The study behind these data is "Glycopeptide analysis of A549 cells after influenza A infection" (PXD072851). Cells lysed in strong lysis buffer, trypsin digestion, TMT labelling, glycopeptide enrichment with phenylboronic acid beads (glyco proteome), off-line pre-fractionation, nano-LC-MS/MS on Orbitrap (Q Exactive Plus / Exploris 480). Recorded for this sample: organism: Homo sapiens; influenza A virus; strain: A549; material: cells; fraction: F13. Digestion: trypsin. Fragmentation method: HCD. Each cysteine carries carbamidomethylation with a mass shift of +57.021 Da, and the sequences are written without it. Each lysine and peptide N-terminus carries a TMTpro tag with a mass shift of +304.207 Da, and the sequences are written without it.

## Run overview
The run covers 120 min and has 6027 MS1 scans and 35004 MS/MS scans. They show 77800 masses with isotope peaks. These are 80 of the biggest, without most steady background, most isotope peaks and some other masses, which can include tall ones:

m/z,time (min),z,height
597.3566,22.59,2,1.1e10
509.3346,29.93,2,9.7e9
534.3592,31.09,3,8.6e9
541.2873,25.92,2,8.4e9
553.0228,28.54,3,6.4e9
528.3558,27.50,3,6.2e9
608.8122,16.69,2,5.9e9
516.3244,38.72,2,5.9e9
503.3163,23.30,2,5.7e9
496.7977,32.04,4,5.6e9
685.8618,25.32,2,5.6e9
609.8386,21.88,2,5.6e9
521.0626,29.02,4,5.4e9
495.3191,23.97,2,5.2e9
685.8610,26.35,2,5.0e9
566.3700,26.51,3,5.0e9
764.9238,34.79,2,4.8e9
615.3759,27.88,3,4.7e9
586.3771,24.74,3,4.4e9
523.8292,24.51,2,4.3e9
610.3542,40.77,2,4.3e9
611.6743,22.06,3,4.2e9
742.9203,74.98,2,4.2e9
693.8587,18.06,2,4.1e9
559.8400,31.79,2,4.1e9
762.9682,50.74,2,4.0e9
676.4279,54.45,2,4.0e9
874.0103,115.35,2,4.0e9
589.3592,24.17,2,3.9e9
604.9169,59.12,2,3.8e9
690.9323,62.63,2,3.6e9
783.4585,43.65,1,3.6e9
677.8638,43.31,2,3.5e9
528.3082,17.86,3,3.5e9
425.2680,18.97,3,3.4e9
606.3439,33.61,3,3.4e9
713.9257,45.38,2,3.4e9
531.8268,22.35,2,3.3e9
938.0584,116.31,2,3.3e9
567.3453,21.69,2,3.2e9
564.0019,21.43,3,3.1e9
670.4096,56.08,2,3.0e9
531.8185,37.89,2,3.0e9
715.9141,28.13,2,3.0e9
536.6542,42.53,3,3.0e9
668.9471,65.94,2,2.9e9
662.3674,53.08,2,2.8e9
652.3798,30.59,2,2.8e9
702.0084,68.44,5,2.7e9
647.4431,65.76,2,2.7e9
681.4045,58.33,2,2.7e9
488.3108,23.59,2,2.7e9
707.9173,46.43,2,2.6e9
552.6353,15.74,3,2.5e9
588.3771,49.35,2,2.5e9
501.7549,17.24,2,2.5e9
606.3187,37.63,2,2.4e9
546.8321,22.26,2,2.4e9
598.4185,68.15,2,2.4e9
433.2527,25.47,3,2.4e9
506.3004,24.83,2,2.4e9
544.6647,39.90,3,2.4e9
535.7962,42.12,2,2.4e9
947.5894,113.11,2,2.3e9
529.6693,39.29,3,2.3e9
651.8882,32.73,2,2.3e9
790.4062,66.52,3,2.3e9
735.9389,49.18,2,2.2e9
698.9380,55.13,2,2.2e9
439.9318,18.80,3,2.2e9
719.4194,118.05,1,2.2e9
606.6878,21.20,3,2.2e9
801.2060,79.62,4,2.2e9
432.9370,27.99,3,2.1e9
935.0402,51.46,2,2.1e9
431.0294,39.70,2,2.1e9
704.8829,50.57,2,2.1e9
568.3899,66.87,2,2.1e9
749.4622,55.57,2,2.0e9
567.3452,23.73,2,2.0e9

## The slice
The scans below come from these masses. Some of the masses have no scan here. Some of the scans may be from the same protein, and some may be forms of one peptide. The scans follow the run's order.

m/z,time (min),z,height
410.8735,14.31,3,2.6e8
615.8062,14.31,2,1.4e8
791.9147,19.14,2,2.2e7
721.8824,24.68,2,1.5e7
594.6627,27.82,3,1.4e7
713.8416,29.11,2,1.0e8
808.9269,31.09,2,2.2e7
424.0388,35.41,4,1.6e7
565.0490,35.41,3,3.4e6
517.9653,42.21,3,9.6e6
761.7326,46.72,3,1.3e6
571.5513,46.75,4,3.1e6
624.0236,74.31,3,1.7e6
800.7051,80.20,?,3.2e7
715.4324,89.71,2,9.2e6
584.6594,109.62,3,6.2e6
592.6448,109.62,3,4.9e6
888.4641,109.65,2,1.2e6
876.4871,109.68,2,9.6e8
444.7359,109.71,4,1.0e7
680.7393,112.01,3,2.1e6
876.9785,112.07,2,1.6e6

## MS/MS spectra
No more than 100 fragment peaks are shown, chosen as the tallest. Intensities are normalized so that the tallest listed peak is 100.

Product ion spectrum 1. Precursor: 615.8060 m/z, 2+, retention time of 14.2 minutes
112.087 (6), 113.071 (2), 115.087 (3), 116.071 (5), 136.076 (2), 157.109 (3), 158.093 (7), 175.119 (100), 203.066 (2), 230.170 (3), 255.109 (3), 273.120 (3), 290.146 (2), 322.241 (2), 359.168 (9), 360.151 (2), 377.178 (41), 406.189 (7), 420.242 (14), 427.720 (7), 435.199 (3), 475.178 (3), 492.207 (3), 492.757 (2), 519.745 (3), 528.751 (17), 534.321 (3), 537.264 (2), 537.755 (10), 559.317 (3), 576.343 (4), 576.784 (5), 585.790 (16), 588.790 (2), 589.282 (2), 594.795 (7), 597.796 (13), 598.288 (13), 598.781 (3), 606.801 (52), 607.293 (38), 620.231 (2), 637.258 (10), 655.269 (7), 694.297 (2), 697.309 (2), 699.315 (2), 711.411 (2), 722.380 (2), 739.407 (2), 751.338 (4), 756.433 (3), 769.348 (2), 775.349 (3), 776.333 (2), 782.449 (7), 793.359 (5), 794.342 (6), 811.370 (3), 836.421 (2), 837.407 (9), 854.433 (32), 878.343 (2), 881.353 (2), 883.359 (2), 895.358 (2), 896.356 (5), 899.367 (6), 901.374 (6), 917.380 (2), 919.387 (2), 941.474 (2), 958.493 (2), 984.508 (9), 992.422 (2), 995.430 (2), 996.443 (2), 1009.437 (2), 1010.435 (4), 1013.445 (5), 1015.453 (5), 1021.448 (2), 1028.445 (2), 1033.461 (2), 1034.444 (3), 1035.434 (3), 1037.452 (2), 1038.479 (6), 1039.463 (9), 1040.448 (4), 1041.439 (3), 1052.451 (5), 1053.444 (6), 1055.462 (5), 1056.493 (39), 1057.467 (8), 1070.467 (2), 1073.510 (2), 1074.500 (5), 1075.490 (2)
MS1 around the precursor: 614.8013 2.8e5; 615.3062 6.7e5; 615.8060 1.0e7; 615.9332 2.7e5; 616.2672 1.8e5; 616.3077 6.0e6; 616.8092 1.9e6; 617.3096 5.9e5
Top candidate: DRYDSDR (99%)
What each peak is: imm R-NH3 at 112.087, imm Y at 136.076, y1-H2O at 157.109, y1-NH3 at 158.093, y1 at 175.119, internal DS at 203.066, y2-NH3 at 273.120, y2 at 290.146, y3-H2O at 359.168, y3-NH3 at 360.151, y3 at 377.178, y6²⁺ at 406.189, b1 at 420.242, b4²⁺ at 427.720, internal RYD at 435.199, y4-NH3 at 475.178, y4 at 492.207, b6-H2O²⁺ at 519.745, b6²⁺ at 528.751, b2-NH3 at 559.317, b2 at 576.343, precursor-H2O²⁺ at 606.801, precursor-NH3²⁺ at 607.293, y5-H2O at 637.258, y5 at 655.269, a3 at 711.411, b3-NH3 at 722.380, b3 at 739.407, y6-H2O at 793.359, y6-NH3 at 794.342, y6 at 811.370, b4-H2O at 836.421, b4-NH3 at 837.407, b4 at 854.433, b5 at 941.474, b6-H2O at 1038.479, b6-NH3 at 1039.463, b6 at 1056.493

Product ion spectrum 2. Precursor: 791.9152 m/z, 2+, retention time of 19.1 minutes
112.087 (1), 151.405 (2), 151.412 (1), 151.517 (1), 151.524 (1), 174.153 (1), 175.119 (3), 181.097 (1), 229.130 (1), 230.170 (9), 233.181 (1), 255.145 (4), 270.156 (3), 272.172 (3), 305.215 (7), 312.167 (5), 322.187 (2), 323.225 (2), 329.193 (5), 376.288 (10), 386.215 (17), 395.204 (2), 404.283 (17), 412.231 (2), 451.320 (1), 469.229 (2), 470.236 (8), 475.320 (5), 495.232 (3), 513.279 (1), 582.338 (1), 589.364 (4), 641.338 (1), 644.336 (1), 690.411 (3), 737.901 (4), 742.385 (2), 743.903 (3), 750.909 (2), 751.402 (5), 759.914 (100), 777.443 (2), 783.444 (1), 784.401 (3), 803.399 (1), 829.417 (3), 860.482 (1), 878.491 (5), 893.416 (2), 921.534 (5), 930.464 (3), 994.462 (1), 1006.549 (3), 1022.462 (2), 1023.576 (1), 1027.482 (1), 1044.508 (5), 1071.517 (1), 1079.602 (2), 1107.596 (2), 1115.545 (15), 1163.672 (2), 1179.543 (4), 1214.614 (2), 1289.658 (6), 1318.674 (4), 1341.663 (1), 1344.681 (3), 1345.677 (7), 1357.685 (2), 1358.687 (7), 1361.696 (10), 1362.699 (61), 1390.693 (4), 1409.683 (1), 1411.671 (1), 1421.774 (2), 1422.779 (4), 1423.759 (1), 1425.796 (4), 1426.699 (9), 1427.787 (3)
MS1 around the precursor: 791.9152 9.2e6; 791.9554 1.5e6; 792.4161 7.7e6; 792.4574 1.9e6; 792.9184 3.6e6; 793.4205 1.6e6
Top candidate: VANTSTQTM(ox)GPR (99%)
What each peak is: imm R-NH3 at 112.087, y1 at 175.119, y2-NH3 at 255.145, y2 at 272.172, intact tag at 305.215, y3-NH3 at 312.167, y3 at 329.193, a1 at 376.288, b1 at 404.283, y4-CH4SO at 412.231, b2 at 475.320, y5-CH4SO at 513.279, b3 at 589.364, y6-CH4SO at 641.338, b4 at 690.411, y7-CH4SO at 742.385, precursor-CH4SO²⁺ at 759.914, b5 at 777.443, y8-CH4SO at 829.417, b6-H2O at 860.482, b6 at 878.491, y8 at 893.416, y9-CH4SO at 930.464, y9 at 994.462, b7 at 1006.549, y10-CH4SO at 1044.508, a8 at 1079.602, b8 at 1107.596, y11-CH4SO at 1115.545, y11 at 1179.543, b11-H2O at 1390.693

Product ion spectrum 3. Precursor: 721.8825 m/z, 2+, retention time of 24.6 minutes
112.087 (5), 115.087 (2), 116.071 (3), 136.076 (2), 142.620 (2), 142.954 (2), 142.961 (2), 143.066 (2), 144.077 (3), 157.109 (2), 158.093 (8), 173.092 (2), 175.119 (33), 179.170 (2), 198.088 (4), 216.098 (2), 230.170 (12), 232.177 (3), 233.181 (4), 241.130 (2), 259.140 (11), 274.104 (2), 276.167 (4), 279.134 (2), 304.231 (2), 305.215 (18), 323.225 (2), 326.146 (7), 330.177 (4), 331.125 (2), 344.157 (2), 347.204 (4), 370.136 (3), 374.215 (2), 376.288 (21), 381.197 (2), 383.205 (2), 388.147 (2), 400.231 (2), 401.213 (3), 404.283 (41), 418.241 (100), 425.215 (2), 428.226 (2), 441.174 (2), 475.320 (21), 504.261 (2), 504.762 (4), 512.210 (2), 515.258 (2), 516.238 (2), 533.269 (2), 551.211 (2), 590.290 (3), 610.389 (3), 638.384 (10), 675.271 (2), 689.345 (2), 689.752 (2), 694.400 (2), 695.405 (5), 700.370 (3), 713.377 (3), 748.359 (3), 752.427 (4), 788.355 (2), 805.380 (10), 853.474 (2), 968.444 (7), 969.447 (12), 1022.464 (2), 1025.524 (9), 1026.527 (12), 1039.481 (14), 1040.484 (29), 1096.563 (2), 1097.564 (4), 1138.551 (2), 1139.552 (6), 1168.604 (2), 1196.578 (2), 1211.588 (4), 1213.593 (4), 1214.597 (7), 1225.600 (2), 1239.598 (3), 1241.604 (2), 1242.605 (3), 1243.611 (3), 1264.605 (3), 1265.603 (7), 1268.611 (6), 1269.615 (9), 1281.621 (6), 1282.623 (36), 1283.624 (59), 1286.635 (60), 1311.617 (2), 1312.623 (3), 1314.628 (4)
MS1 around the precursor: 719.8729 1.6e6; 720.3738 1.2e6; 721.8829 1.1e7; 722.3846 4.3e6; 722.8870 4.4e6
Top candidate: VAYGGTGDAATR (99%)
What each peak is: imm R-NH3 at 112.087, imm Y at 136.076, y1-H2O at 157.109, y1-NH3 at 158.093, internal AT at 173.092, y1 at 175.119, internal GGT-H2O at 198.088, internal GGT at 216.098, y2-NH3 at 259.140, internal TGD at 274.104, y2 at 276.167, intact tag at 305.215, y3-NH3 at 330.177, internal GTGD at 331.125, y3 at 347.204, a1 at 376.288, y4-H2O at 400.231, y4-NH3 at 401.213, b1 at 404.283, y4 at 418.241, b2 at 475.320, y5-H2O at 515.258, y5-NH3 at 516.238, y5 at 533.269, y6 at 590.290, a3 at 610.389, b3 at 638.384, b4 at 695.405, y8 at 748.359, b5 at 752.427, y9-NH3 at 788.355, y9 at 805.380, b6 at 853.474, y10 at 968.444, y11-NH3 at 1022.464, b8 at 1025.524, y11 at 1039.481, b9 at 1096.563

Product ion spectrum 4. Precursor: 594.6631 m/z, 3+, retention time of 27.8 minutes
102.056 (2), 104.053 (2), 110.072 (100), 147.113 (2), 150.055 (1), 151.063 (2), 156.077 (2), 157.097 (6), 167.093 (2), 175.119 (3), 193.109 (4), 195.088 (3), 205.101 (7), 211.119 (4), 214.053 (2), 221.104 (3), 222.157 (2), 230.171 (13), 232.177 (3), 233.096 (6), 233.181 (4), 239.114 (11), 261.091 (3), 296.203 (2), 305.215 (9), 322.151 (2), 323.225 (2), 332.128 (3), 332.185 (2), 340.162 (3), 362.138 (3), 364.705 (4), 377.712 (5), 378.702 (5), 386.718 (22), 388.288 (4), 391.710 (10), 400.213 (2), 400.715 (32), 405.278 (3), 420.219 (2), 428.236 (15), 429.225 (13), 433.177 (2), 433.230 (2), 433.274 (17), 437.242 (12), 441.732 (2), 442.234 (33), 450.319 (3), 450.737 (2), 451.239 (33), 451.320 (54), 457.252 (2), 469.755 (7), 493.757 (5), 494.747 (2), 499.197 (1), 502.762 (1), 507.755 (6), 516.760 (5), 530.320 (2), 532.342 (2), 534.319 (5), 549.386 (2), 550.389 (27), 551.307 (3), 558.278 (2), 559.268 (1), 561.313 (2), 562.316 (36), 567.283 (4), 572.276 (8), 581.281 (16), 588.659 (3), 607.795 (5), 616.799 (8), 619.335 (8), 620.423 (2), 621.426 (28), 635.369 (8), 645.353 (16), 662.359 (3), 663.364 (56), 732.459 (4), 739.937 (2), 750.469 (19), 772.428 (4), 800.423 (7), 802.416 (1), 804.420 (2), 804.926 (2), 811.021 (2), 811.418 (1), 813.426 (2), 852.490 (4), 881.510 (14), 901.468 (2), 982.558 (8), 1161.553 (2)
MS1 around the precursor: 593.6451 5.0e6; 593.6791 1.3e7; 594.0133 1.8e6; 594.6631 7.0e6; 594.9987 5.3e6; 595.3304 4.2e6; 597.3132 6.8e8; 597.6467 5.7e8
Top candidate: QETHTMEAVK (99%)
What each peak is: imm E at 102.056, imm M at 104.053, imm H at 110.072, internal TM-CO at 205.101, internal TH-CO at 211.119, internal TH-H2O at 221.104, internal TM at 233.096, internal TH at 239.114, internal ME at 261.091, intact tag at 305.215, internal THT-H2O at 322.151, internal MEA at 332.128, internal THT at 340.162, internal TME at 362.138, b4-H2O²⁺ at 391.710, b4²⁺ at 400.715, a1 at 405.278, internal TMEA at 433.177, b1 at 433.274, b5-H2O²⁺ at 442.234, b5²⁺ at 451.239, y1 at 451.320, internal HTME at 499.197, b6-H2O²⁺ at 507.755, b6²⁺ at 516.760, a2 at 534.319, y2 at 550.389, y7-H2O²⁺ at 551.307, b2 at 562.316, b7-H2O²⁺ at 572.276, b7²⁺ at 581.281, precursor-H2O³⁺ at 588.659, b8-H2O²⁺ at 607.795, b8²⁺ at 616.799, y3 at 621.426, a3 at 635.369, b3-H2O at 645.353, b3 at 663.364, y4-H2O at 732.459, y4 at 750.469, a4 at 772.428, b4 at 800.423, y5 at 881.510, b5 at 901.468, y6 at 982.558, b7 at 1161.553

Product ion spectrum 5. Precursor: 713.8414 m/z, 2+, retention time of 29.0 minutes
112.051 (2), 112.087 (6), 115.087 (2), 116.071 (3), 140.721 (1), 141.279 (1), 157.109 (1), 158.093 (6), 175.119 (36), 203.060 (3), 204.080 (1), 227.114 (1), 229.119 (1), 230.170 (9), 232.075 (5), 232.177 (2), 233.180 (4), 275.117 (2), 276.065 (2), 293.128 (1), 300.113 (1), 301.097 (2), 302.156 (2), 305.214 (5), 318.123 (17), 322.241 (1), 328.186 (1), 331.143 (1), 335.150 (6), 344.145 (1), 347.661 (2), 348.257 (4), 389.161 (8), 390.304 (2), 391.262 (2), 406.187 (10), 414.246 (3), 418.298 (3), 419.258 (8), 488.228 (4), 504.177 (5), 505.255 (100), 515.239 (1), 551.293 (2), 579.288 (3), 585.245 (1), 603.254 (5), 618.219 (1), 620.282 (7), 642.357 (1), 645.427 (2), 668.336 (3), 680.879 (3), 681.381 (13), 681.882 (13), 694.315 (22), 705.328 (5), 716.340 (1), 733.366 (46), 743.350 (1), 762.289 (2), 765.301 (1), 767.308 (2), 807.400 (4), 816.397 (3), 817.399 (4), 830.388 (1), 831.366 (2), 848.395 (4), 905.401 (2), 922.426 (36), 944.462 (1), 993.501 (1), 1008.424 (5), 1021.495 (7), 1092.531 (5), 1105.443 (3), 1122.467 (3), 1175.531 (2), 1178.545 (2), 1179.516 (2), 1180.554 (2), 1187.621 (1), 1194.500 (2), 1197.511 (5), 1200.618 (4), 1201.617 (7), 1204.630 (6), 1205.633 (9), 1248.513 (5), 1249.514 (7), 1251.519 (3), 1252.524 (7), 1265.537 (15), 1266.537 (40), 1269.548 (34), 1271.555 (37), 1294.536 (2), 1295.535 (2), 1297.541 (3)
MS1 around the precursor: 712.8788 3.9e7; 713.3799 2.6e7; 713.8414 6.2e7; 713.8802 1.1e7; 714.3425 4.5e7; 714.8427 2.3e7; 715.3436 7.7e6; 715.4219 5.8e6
Top candidate: NCDLDVACR (99%)
What each peak is: imm R-NH3 at 112.087, y1-H2O at 157.109, y1-NH3 at 158.093, y1 at 175.119, internal AC-CO at 204.080, internal DL at 229.119, internal AC at 232.075, internal CD at 276.065, intact tag at 305.214, y2-NH3 at 318.123, internal LDV at 328.186, internal VAC at 331.143, y2 at 335.150, internal DLD at 344.145, y3-NH3 at 389.161, a1 at 391.262, y3 at 406.187, b1 at 419.258, y4-NH3 at 488.228, internal CDLD at 504.177, y4 at 505.255, a2 at 551.293, b2 at 579.288, y5-NH3 at 603.254, y5 at 620.282, b3 at 694.315, precursor-NH3²⁺ at 705.328, y6-NH3 at 716.340, y6 at 733.366, b4 at 807.400, y7-H2O at 830.388, y7-NH3 at 831.366, y7 at 848.395, b5-NH3 at 905.401, b5 at 922.426, a6 at 993.501, y8 at 1008.424, b6 at 1021.495, b7 at 1092.531

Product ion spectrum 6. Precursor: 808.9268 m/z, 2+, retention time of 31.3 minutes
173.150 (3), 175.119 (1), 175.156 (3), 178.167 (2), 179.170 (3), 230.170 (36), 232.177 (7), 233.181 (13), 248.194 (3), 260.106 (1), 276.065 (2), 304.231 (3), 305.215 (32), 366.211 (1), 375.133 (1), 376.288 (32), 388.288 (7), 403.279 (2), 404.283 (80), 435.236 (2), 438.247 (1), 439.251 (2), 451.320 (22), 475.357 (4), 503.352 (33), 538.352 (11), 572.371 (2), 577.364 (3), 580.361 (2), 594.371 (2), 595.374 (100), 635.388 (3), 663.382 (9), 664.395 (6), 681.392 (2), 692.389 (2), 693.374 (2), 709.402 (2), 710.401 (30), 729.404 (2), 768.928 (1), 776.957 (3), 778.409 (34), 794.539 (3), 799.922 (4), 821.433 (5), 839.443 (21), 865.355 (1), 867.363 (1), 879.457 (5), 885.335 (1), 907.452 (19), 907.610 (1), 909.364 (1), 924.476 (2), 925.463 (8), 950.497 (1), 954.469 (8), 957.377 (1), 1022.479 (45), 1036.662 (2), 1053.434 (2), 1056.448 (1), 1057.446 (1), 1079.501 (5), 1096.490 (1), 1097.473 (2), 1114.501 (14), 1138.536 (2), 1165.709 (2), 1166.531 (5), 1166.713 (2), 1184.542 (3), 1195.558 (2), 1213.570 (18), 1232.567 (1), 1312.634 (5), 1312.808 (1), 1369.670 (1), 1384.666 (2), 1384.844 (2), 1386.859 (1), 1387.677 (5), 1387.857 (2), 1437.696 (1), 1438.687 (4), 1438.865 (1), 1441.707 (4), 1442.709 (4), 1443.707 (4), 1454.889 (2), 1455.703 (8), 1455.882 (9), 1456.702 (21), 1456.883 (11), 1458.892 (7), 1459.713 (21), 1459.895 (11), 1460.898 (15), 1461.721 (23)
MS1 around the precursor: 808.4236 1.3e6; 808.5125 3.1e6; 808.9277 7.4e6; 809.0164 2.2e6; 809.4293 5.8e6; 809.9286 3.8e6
Top candidate: VVCDEN(deam)GSK (99%)
What each peak is: internal VC at 260.106, internal CD at 276.065, intact tag at 305.215, internal VCD at 375.133, a1 at 376.288, b1 at 404.283, y1 at 451.320, a2 at 475.357, b2 at 503.352, y2 at 538.352, y3-H2O at 577.364, y3 at 595.374, a3 at 635.388, b3 at 663.382, y4-H2O at 692.389, y4-NH3 at 693.374, y4 at 710.401, b4 at 778.409, precursor-H2O²⁺ at 799.922, y5-H2O at 821.433, y5 at 839.443, a5 at 879.457, b5 at 907.452, y6 at 954.469, b6 at 1022.479, b7 at 1079.501, y7-H2O at 1096.490, y7-NH3 at 1097.473, y7 at 1114.501, a8 at 1138.536, b8 at 1166.531, y8-H2O at 1195.558, y8 at 1213.570

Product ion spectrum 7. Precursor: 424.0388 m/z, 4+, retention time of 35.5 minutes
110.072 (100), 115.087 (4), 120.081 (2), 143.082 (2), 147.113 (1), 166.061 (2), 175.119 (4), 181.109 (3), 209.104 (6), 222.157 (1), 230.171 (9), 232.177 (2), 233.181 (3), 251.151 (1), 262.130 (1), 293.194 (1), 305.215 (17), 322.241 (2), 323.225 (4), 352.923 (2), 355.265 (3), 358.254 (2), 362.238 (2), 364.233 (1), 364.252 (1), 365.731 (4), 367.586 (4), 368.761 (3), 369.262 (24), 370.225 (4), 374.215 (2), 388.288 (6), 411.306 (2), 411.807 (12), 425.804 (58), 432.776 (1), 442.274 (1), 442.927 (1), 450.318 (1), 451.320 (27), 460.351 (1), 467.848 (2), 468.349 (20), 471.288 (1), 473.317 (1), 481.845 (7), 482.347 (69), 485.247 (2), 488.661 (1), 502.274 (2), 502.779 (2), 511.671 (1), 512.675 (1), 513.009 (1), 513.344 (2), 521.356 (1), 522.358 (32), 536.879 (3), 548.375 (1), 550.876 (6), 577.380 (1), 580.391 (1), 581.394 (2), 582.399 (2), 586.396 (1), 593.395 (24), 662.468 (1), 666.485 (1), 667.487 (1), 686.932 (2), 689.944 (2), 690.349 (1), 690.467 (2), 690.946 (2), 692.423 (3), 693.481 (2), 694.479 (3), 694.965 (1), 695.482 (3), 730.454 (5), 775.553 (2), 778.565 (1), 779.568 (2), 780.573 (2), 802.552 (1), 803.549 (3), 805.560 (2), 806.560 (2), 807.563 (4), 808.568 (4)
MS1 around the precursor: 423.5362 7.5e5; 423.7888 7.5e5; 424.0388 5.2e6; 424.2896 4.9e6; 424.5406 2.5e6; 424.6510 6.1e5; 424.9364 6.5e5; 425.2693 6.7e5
Top candidate: KLIHAAK (99%)
What each peak is: imm H at 110.072, internal AA-CO at 115.087, internal AA at 143.082, internal HA-CO at 181.109, internal HA at 209.104, internal IH at 251.151, intact tag at 305.215, internal LIH at 364.233, y4²⁺ at 365.731, b4³⁺ at 367.586, b1²⁺ at 369.262, b2²⁺ at 425.804, y1 at 451.320, b3²⁺ at 482.347, y2 at 522.358, b4²⁺ at 550.876, b5²⁺ at 586.396, y3 at 593.395, y4 at 730.454

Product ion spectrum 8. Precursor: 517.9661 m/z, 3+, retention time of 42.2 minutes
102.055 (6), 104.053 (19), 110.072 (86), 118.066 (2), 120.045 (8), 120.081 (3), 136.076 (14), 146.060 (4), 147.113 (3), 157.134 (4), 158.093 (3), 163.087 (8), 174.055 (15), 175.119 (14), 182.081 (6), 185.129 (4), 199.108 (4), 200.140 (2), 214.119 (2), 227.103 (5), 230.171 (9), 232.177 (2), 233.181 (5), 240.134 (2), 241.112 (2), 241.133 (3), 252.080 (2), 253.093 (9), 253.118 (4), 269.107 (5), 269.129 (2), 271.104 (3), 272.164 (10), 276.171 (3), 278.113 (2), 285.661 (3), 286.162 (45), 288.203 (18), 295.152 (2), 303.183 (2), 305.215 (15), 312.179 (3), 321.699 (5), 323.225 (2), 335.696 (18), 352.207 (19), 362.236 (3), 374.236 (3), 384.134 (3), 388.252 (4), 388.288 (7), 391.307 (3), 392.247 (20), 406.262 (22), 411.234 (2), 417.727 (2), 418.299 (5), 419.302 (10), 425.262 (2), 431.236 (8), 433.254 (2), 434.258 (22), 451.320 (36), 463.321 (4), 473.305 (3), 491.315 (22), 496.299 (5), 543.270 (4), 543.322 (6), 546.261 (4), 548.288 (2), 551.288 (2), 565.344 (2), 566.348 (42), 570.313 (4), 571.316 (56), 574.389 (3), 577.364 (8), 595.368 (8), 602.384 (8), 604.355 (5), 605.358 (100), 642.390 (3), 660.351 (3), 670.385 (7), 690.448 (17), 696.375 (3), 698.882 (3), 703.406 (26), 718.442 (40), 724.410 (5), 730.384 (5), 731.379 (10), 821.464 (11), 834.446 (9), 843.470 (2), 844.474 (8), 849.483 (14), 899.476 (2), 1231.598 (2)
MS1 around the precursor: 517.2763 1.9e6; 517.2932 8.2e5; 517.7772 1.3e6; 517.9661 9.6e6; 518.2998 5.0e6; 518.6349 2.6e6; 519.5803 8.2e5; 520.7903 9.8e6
Top candidate: SVNIMHDK (99%)
What each peak is: imm M at 104.053, imm H at 110.072, internal VN at 214.119, internal MH-CO at 241.112, internal HD at 253.093, internal MH at 269.107, intact tag at 305.215, y3²⁺ at 352.207, internal MHD at 384.134, b1 at 392.247, y4²⁺ at 417.727, y1 at 451.320, a2 at 463.321, b2-H2O at 473.305, b2 at 491.315, b7²⁺ at 551.288, y2 at 566.348, a3 at 577.364, b3 at 605.358, a4 at 690.448, y3 at 703.406, b4 at 718.442, y4 at 834.446, b5 at 849.483

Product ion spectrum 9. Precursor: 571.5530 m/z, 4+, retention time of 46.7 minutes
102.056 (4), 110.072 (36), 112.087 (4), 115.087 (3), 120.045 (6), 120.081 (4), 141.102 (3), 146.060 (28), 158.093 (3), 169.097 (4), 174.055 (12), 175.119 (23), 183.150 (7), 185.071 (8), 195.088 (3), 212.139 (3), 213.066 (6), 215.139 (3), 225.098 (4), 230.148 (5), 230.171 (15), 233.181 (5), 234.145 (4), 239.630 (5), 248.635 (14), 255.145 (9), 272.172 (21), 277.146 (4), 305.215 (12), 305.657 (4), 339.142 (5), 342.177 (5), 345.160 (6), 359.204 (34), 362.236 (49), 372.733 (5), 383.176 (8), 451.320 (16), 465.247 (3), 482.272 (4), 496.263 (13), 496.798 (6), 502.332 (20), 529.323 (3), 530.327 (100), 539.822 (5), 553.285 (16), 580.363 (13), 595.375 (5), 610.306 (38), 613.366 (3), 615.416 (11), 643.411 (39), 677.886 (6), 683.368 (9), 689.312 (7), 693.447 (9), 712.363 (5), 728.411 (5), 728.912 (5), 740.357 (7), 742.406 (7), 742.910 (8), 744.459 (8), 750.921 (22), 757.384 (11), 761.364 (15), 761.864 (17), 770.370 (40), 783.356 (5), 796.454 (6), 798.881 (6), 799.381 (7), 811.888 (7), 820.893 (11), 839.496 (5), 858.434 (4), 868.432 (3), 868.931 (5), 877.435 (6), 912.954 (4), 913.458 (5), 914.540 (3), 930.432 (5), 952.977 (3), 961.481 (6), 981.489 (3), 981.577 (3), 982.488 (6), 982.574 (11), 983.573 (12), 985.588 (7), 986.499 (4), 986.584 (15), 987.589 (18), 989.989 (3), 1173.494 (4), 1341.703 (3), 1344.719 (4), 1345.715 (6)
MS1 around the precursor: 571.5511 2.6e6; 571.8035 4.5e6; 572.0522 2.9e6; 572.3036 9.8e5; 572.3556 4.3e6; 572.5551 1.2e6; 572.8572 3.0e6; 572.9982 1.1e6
Top candidate: GPALTPIRDEEW(kyn)GGHSPR (90%)
What each peak is: imm E at 102.056, imm H at 110.072, imm R-NH3 at 112.087, internal PA-CO at 141.102, y1-NH3 at 158.093, internal PA at 169.097, y1 at 175.119, internal GH at 195.088, internal LT at 215.139, internal HS at 225.098, y4-H2O²⁺ at 239.630, y4²⁺ at 248.635, y2-NH3 at 255.145, y2 at 272.172, y5²⁺ at 277.146, intact tag at 305.215, y6²⁺ at 305.657, internal GGHS at 339.142, y3-NH3 at 342.177, y3 at 359.204, b1 at 362.236, internal PIRD at 482.272, y4 at 496.263, a3 at 502.332, b3 at 530.327, y5 at 553.285, y6 at 610.306, b9²⁺ at 613.366, a4 at 615.416, b4 at 643.411, b10²⁺ at 677.886, internal PIRDEE at 740.357, b11²⁺ at 742.406, b11²⁺ M+1 at 742.910, b5 at 744.459, y13-H2O²⁺ at 761.364, y13-H2O²⁺ M+1 at 761.864, y13²⁺ at 770.370, y7-NH3 at 783.356, y14-H2O²⁺ at 811.888, y14²⁺ at 820.893, y15-H2O²⁺ at 868.432, y15-H2O²⁺ M+1 at 868.931, y15²⁺ at 877.435, y16²⁺ at 912.954, y16²⁺ M+1 at 913.458, y17²⁺ at 961.481, y10 at 1173.494

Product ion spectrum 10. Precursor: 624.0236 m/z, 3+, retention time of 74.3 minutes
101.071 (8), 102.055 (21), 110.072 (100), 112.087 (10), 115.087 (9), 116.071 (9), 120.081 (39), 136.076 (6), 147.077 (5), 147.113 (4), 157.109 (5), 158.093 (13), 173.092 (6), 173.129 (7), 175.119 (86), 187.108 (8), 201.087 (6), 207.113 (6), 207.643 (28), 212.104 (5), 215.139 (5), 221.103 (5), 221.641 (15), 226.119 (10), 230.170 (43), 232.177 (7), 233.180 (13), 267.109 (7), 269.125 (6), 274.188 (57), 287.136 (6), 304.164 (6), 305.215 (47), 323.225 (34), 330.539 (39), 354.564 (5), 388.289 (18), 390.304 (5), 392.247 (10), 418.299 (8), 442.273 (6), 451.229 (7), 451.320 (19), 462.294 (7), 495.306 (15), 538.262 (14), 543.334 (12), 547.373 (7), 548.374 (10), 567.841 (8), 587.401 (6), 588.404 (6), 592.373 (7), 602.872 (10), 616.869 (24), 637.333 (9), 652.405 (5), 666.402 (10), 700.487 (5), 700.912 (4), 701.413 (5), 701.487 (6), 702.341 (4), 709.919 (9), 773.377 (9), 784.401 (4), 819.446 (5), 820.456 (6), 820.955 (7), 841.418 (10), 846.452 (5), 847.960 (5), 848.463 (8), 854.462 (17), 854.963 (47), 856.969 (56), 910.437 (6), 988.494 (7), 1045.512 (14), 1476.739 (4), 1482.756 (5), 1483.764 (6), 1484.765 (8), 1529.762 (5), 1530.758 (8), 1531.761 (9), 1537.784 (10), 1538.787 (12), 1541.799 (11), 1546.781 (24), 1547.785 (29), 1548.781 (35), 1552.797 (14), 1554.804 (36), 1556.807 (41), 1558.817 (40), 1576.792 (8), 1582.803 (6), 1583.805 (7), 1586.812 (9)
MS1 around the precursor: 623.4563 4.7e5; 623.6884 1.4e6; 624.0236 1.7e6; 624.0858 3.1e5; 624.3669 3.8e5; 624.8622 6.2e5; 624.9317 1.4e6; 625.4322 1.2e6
Top candidate: SKGFGFVSFER selected as M+1 (99%)
What each peak is: imm E at 102.055, imm R-NH3 at 112.087, imm F at 120.081, y1-H2O at 157.109, y1-NH3 at 158.093, y1 at 175.119, y3²⁺ at 226.119, y2-NH3 at 287.136, y2 at 304.164, intact tag at 305.215, b1 at 392.247, y3 at 451.229, y4 at 538.262, b5²⁺ at 543.334, b6²⁺ at 616.869, y5 at 637.333, b7²⁺ at 666.402, b8-H2O²⁺ at 700.912, b8-H2O²⁺ M+1 at 701.413, b8²⁺ at 709.919, y6 at 784.401, y7 at 841.418, y8 at 988.494, y9 at 1045.512

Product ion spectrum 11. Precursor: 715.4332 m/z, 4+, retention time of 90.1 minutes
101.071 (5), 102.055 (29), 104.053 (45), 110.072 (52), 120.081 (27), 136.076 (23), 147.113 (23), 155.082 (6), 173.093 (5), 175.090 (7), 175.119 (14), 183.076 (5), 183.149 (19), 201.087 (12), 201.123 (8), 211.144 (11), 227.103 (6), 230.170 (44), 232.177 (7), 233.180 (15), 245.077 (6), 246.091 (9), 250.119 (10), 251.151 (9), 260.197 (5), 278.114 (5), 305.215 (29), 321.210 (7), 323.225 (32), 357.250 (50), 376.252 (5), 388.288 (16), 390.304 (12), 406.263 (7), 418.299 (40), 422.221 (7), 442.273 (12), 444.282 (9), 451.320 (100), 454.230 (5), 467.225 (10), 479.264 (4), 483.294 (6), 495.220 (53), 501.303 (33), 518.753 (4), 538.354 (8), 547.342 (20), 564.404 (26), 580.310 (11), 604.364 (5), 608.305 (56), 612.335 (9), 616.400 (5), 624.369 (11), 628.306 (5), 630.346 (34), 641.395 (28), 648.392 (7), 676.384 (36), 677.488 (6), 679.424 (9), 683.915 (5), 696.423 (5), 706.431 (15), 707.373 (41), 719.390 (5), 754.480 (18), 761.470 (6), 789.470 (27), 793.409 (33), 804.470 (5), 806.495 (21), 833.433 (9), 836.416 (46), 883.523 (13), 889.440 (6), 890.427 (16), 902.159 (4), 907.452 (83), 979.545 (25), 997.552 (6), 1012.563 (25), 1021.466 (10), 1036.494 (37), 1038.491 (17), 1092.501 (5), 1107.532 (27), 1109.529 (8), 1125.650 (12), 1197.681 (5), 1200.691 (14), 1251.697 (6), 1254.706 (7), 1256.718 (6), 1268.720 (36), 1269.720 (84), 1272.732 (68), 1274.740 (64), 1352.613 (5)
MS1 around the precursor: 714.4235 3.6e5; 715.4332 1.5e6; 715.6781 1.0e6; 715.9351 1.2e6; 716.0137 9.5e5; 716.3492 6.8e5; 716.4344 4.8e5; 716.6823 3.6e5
Top candidate: not identified

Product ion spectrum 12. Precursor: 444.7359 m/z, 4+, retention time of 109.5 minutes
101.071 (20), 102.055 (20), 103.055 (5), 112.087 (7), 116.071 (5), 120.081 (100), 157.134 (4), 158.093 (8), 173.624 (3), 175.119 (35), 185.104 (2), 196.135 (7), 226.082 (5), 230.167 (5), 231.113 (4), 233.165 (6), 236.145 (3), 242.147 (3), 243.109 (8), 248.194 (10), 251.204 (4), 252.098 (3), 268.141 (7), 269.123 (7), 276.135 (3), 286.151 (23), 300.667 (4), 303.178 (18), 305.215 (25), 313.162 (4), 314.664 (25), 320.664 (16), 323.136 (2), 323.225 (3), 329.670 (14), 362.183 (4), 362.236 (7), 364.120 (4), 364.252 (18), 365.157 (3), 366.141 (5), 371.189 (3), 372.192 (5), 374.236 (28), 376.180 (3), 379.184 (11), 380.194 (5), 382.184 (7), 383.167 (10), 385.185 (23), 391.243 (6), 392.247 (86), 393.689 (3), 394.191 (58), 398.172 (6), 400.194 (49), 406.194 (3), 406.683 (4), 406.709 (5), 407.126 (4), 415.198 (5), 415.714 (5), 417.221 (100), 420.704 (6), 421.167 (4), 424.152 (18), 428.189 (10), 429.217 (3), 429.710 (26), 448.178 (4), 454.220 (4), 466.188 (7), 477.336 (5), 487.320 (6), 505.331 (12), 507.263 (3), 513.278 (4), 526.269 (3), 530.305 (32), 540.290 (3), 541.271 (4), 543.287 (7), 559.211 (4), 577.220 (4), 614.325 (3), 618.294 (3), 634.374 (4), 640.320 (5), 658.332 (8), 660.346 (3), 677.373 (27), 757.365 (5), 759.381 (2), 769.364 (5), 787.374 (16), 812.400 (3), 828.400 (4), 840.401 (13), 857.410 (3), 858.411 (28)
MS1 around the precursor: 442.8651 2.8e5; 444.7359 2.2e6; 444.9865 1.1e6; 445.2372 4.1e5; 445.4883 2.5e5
Top candidate: SLEEAIQFINQR, carrying an aluminium ion in place of three protons (+23.958 Da) at an undetermined site (90%)
What each peak is: imm Q at 101.071, imm E at 102.055, imm R-NH3 at 112.087, imm F at 120.081, y1-NH3 at 158.093, y1 at 175.119, internal NQ at 243.109, internal QF at 276.135, y2-NH3 at 286.151, y2 at 303.178, intact tag at 305.215, a1 at 364.252, b1 at 392.247, y3-NH3 at 400.194, y3 at 417.221, a2 at 477.336, b2-H2O at 487.320, b2 at 505.331, y4-NH3 at 513.278, y4 at 530.305, b3-H2O at 640.320, b3 at 658.332, y5-NH3 at 660.346, y5 at 677.373, a4 at 759.381, b4-H2O at 769.364, b4 at 787.374, b5-H2O at 840.401, b5 at 858.411

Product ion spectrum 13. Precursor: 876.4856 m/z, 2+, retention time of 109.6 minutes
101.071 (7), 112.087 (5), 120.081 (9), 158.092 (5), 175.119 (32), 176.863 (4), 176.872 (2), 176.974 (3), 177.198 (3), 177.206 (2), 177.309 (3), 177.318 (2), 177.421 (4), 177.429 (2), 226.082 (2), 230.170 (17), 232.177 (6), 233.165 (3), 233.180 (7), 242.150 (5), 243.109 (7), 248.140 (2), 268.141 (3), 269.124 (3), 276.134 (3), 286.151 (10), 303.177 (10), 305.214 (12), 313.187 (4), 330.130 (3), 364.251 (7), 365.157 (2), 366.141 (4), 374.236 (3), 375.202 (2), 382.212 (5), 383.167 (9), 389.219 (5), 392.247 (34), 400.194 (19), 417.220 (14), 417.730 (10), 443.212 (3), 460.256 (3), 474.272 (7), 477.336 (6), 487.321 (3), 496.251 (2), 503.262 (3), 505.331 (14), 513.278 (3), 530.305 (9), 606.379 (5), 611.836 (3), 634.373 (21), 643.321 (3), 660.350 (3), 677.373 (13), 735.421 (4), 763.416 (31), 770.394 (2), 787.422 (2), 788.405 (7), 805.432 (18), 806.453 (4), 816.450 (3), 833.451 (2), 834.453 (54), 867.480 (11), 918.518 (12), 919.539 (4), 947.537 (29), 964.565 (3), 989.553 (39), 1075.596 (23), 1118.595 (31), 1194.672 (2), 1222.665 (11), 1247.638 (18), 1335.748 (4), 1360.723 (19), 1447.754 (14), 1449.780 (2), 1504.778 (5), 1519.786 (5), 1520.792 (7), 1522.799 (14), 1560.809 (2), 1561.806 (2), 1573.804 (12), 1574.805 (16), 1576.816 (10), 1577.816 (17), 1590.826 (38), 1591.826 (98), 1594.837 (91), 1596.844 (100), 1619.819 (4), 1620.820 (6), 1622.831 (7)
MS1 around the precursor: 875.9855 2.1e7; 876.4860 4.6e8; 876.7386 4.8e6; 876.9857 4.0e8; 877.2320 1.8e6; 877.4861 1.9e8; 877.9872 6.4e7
Compared with scan 12, this peptide measures about 23.96 Da lighter. The peaks in common include scan 12's b1, b2, y1, y2, y3, y4 and y5. Moved by the same mass: that scan's b3 to 634.373, b4 to 763.416, b5 to 834.453.
Top candidate: SLEEAIQFINQR (99%)
What each peak is: imm Q at 101.071, imm R-NH3 at 112.087, imm F at 120.081, y1-NH3 at 158.092, y1 at 175.119, internal IQ at 242.150, internal NQ at 243.109, internal QF-CO at 248.140, internal QF at 276.134, y2-NH3 at 286.151, y2 at 303.177, intact tag at 305.214, internal AIQ at 313.187, internal EEA at 330.130, a1 at 364.251, internal FIN at 375.202, internal IQF at 389.219, b1 at 392.247, y3-NH3 at 400.194, y3 at 417.220, internal LEEA at 443.212, internal AIQF at 460.256, a2 at 477.336, b2-H2O at 487.321, internal QFIN at 503.262, b2 at 505.331, y4-NH3 at 513.278, y4 at 530.305, a3 at 606.379, b3 at 634.373, y5-NH3 at 660.350, y5 at 677.373, a4 at 735.421, b4 at 763.416, y6-NH3 at 788.405, y6 at 805.432, a5 at 806.453, b5-H2O at 816.450, b5 at 834.453, precursor-H2O²⁺ at 867.480, y7 at 918.518, a6 at 919.539, b6 at 947.537, y8 at 989.553, b7 at 1075.596, y9 at 1118.595, a8 at 1194.672, b8 at 1222.665, y10 at 1247.638, b9 at 1335.748, y11 at 1360.723, b10 at 1449.780

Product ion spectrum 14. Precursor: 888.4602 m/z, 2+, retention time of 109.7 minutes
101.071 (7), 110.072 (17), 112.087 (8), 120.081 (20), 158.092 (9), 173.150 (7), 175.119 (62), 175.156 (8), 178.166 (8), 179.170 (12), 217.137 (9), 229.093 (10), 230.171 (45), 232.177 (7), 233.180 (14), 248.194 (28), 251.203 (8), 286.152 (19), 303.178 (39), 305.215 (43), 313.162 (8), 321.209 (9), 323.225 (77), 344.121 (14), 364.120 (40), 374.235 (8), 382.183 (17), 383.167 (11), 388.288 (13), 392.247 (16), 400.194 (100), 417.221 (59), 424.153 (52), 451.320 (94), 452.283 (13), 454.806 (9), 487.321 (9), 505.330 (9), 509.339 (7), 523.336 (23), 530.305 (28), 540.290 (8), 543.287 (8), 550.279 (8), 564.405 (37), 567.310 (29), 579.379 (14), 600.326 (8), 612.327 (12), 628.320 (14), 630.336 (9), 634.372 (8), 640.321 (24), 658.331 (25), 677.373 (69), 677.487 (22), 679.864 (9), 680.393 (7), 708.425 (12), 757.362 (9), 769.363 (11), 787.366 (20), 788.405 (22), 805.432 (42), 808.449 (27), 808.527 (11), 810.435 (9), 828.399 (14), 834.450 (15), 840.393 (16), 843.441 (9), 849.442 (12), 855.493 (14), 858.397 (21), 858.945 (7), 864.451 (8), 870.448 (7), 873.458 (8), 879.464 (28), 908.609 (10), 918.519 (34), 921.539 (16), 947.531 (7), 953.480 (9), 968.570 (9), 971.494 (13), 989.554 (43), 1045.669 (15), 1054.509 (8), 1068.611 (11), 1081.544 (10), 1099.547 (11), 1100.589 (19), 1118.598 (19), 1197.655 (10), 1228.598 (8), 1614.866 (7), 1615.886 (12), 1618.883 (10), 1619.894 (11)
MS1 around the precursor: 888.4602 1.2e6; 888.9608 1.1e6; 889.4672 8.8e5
Same neutral mass as scan 12, in a different charge state and at about the same time. The peaks in common include scan 12's b1, b2, b3, y1, y2, y3, y4 and y5.
Top candidate: SLEEAIQFINQR with an aluminium ion in place of three protons (+23.958 Da) (unlocalised) (90%)
What each peak is: imm Q at 101.071, imm R-NH3 at 112.087, imm F at 120.081, y1-NH3 at 158.092, y1 at 175.119, y2-NH3 at 286.152, y2 at 303.178, intact tag at 305.215, b1 at 392.247, y3-NH3 at 400.194, y3 at 417.221, b2-H2O at 487.321, b2 at 505.330, y4 at 530.305, a3 at 630.336, b3-H2O at 640.321, b3 at 658.331, y5 at 677.373, b4-H2O at 769.363, y6-NH3 at 788.405, y6 at 805.432, b5-H2O at 840.393, precursor-H2O²⁺ at 879.464, y7 at 918.519, b6-H2O at 953.480, b6 at 971.494, y8 at 989.554, b7-H2O at 1081.544, b7 at 1099.547, y9-H2O at 1100.589, y9 at 1118.598

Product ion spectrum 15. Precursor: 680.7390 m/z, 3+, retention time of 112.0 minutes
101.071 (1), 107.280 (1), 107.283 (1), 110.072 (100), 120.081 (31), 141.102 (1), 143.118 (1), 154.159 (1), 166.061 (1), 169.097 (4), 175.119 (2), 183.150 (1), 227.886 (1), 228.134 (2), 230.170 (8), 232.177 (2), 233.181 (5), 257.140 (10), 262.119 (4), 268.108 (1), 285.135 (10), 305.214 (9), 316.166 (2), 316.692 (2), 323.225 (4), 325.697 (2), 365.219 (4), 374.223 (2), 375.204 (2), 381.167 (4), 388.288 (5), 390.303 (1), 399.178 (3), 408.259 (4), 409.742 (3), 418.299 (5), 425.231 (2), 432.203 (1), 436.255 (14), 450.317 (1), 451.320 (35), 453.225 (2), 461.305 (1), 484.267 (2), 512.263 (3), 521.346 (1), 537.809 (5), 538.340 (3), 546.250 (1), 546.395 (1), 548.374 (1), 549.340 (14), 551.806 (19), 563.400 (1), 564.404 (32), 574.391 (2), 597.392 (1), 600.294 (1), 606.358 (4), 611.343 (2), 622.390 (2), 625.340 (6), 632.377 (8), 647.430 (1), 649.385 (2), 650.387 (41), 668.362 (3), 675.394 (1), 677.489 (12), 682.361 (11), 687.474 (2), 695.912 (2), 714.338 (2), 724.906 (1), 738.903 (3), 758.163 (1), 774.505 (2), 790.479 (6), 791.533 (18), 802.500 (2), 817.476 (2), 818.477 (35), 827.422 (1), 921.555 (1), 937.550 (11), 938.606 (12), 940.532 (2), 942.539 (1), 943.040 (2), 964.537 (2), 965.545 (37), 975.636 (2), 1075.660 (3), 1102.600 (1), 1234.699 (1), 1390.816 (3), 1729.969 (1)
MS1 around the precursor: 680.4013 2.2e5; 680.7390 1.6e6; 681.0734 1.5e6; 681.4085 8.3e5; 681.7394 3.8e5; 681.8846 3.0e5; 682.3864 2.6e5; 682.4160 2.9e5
Top candidate: MLTPAFHFNILK (99%)
What each peak is: imm H at 110.072, imm F at 120.081, internal PA-CO at 141.102, internal PA at 169.097, internal NI at 228.134, internal FH-CO at 257.140, internal FN at 262.119, internal FH at 285.135, intact tag at 305.214, internal PAF at 316.166, internal FNI at 375.204, internal HFN at 399.178, a1 at 408.259, internal FHF at 432.203, b1 at 436.255, y1 at 451.320, internal PAFH at 453.225, internal HFNI at 512.263, a2 at 521.346, internal FHFN at 546.250, y2-H2O at 546.395, b2 at 549.340, b7²⁺ at 551.806, y2 at 564.404, internal PAFHF at 600.294, a3 at 622.390, b8²⁺ at 625.340, b3-H2O at 632.377, b3 at 650.387, y3 at 677.489, b9²⁺ at 682.361, y9²⁺ at 695.912, internal PAFHFN at 714.338, b10²⁺ at 738.903, y4-NH3 at 774.505, a5 at 790.479, y4 at 791.533, b5 at 818.477, a6 at 937.550, y5 at 938.606, b6 at 965.545, y6 at 1075.660, b7 at 1102.600, y9 at 1390.816

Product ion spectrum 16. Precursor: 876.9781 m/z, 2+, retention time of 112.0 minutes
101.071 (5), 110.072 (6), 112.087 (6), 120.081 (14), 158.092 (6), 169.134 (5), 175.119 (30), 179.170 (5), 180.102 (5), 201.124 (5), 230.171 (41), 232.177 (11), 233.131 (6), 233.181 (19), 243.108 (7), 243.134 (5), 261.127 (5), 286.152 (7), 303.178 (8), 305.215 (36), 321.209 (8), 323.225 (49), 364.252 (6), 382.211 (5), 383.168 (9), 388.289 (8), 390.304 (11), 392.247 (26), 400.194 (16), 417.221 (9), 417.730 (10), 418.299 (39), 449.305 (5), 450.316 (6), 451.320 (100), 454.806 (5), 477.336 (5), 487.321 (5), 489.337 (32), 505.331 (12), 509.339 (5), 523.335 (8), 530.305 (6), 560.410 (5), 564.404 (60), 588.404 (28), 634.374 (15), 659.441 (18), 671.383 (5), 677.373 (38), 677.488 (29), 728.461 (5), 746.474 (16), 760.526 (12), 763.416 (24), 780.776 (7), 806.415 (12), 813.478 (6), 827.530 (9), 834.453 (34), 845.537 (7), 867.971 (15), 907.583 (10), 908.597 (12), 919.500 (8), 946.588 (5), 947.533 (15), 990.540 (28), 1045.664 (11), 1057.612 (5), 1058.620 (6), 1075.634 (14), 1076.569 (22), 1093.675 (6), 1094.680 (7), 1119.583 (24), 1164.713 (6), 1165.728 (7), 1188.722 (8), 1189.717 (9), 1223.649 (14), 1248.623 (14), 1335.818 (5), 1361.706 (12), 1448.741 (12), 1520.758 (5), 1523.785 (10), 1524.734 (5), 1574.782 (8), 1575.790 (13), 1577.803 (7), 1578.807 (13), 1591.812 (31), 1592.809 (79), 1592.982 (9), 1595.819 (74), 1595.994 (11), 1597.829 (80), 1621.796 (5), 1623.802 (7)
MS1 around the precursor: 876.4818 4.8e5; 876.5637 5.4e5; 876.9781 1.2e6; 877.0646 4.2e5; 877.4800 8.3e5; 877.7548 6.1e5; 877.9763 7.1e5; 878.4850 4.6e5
Relative to scan 13, the neutral mass is about 0.99 Da heavier. Shared peaks include scan 13's b4, b5, b6, y1, y2, y3, y4 and y5. Shifted by that mass: scan 13's b8 to 1223.649, y6 to 806.415, y7 to 919.500, y8 to 990.540, y9 to 1119.583.
Top candidate: SLEEAIQ(deam)FINQR (99%)
What each peak is: imm Q at 101.071, imm R-NH3 at 112.087, imm F at 120.081, y1-NH3 at 158.092, y1 at 175.119, y2-NH3 at 286.152, y2 at 303.178, intact tag at 305.215, a1 at 364.252, b1 at 392.247, y3-NH3 at 400.194, y3 at 417.221, a2 at 477.336, b2-H2O at 487.321, b2 at 505.331, y4 at 530.305, b3 at 634.374, y5 at 677.373, b4 at 763.416, y6 at 806.415, b5 at 834.453, precursor-H2O²⁺ at 867.971, y7 at 919.500, b6 at 947.533, y8 at 990.540, y9 at 1119.583, b8 at 1223.649, y10 at 1248.623, y11 at 1361.706

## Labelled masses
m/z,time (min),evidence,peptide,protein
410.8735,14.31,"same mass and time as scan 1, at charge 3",DRYDSDR,EIF4B
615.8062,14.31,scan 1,DRYDSDR,EIF4B
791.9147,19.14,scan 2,VANTSTQTM(ox)GPR,PABPC1
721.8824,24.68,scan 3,VAYGGTGDAATR,ALDH3A1
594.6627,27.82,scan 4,QETHTMEAVK,FARS2
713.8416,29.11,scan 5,NCDLDVACR,ALDH3A1
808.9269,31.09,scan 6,VVCDEN(deam)GSK,PABPC1 (or a close relative)
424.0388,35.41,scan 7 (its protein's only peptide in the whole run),KLIHAAK,MIA2 (or a close relative) (rests on one peptide)
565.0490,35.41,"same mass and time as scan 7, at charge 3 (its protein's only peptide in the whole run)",KLIHAAK,MIA2 (or a close relative) (rests on one peptide)
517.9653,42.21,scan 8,SVNIMHDK,CYP4F11
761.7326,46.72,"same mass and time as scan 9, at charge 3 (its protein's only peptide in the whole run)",GPALTPIRDEEW(kyn)GGHSPR,LSR (rests on one peptide)
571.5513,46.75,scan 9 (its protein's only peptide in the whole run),GPALTPIRDEEW(kyn)GGHSPR,LSR (rests on one peptide)
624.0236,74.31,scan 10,SKGFGFVSFER selected as M+1,PABPC1 (or a close relative)
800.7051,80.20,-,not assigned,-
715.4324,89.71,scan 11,not assigned,-
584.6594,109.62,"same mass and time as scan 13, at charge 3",SLEEAIQFINQR,ALDH3A1
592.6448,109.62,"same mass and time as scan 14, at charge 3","SLEEAIQFINQR, carrying an aluminium ion in place of three protons (+23.958 Da) at an undetermined site",ALDH3A1
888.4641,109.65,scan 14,SLEEAIQFINQR + an aluminium ion in place of three protons (+23.958 Da) (site open),ALDH3A1
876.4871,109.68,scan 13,SLEEAIQFINQR,ALDH3A1
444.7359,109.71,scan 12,SLEEAIQFINQR with an aluminium ion in place of three protons (+23.958 Da) (unlocalised),ALDH3A1
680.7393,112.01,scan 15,MLTPAFHFNILK,CYP4F11 (or a close relative)
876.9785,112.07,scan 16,SLEEAIQ(deam)FINQR,ALDH3A1

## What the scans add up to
- Scans 2, 6 and 10: 3 peptides of Polyadenylate-binding protein 1 (PABPC1, P11940). These scans cover residues 130-138, 230-240 and 482-493 of its 636 residues. 2 of the peptides could also come from a close relative.
- Scans 3, 5, 12, 13, 14 and 16: 3 peptides of Aldehyde dehydrogenase, dimeric NADP-preferring (ALDH3A1, P30838). These scans cover residues 222-230, 303-314 and 347-358 of its 453 residues.
- Scans 8 and 15: 2 peptides of Cytochrome P450 4F11 (CYP4F11, Q9HBI6). These scans cover residues 150-161 and 170-177 of its 524 residues. 1 of the peptides could also come from a close relative.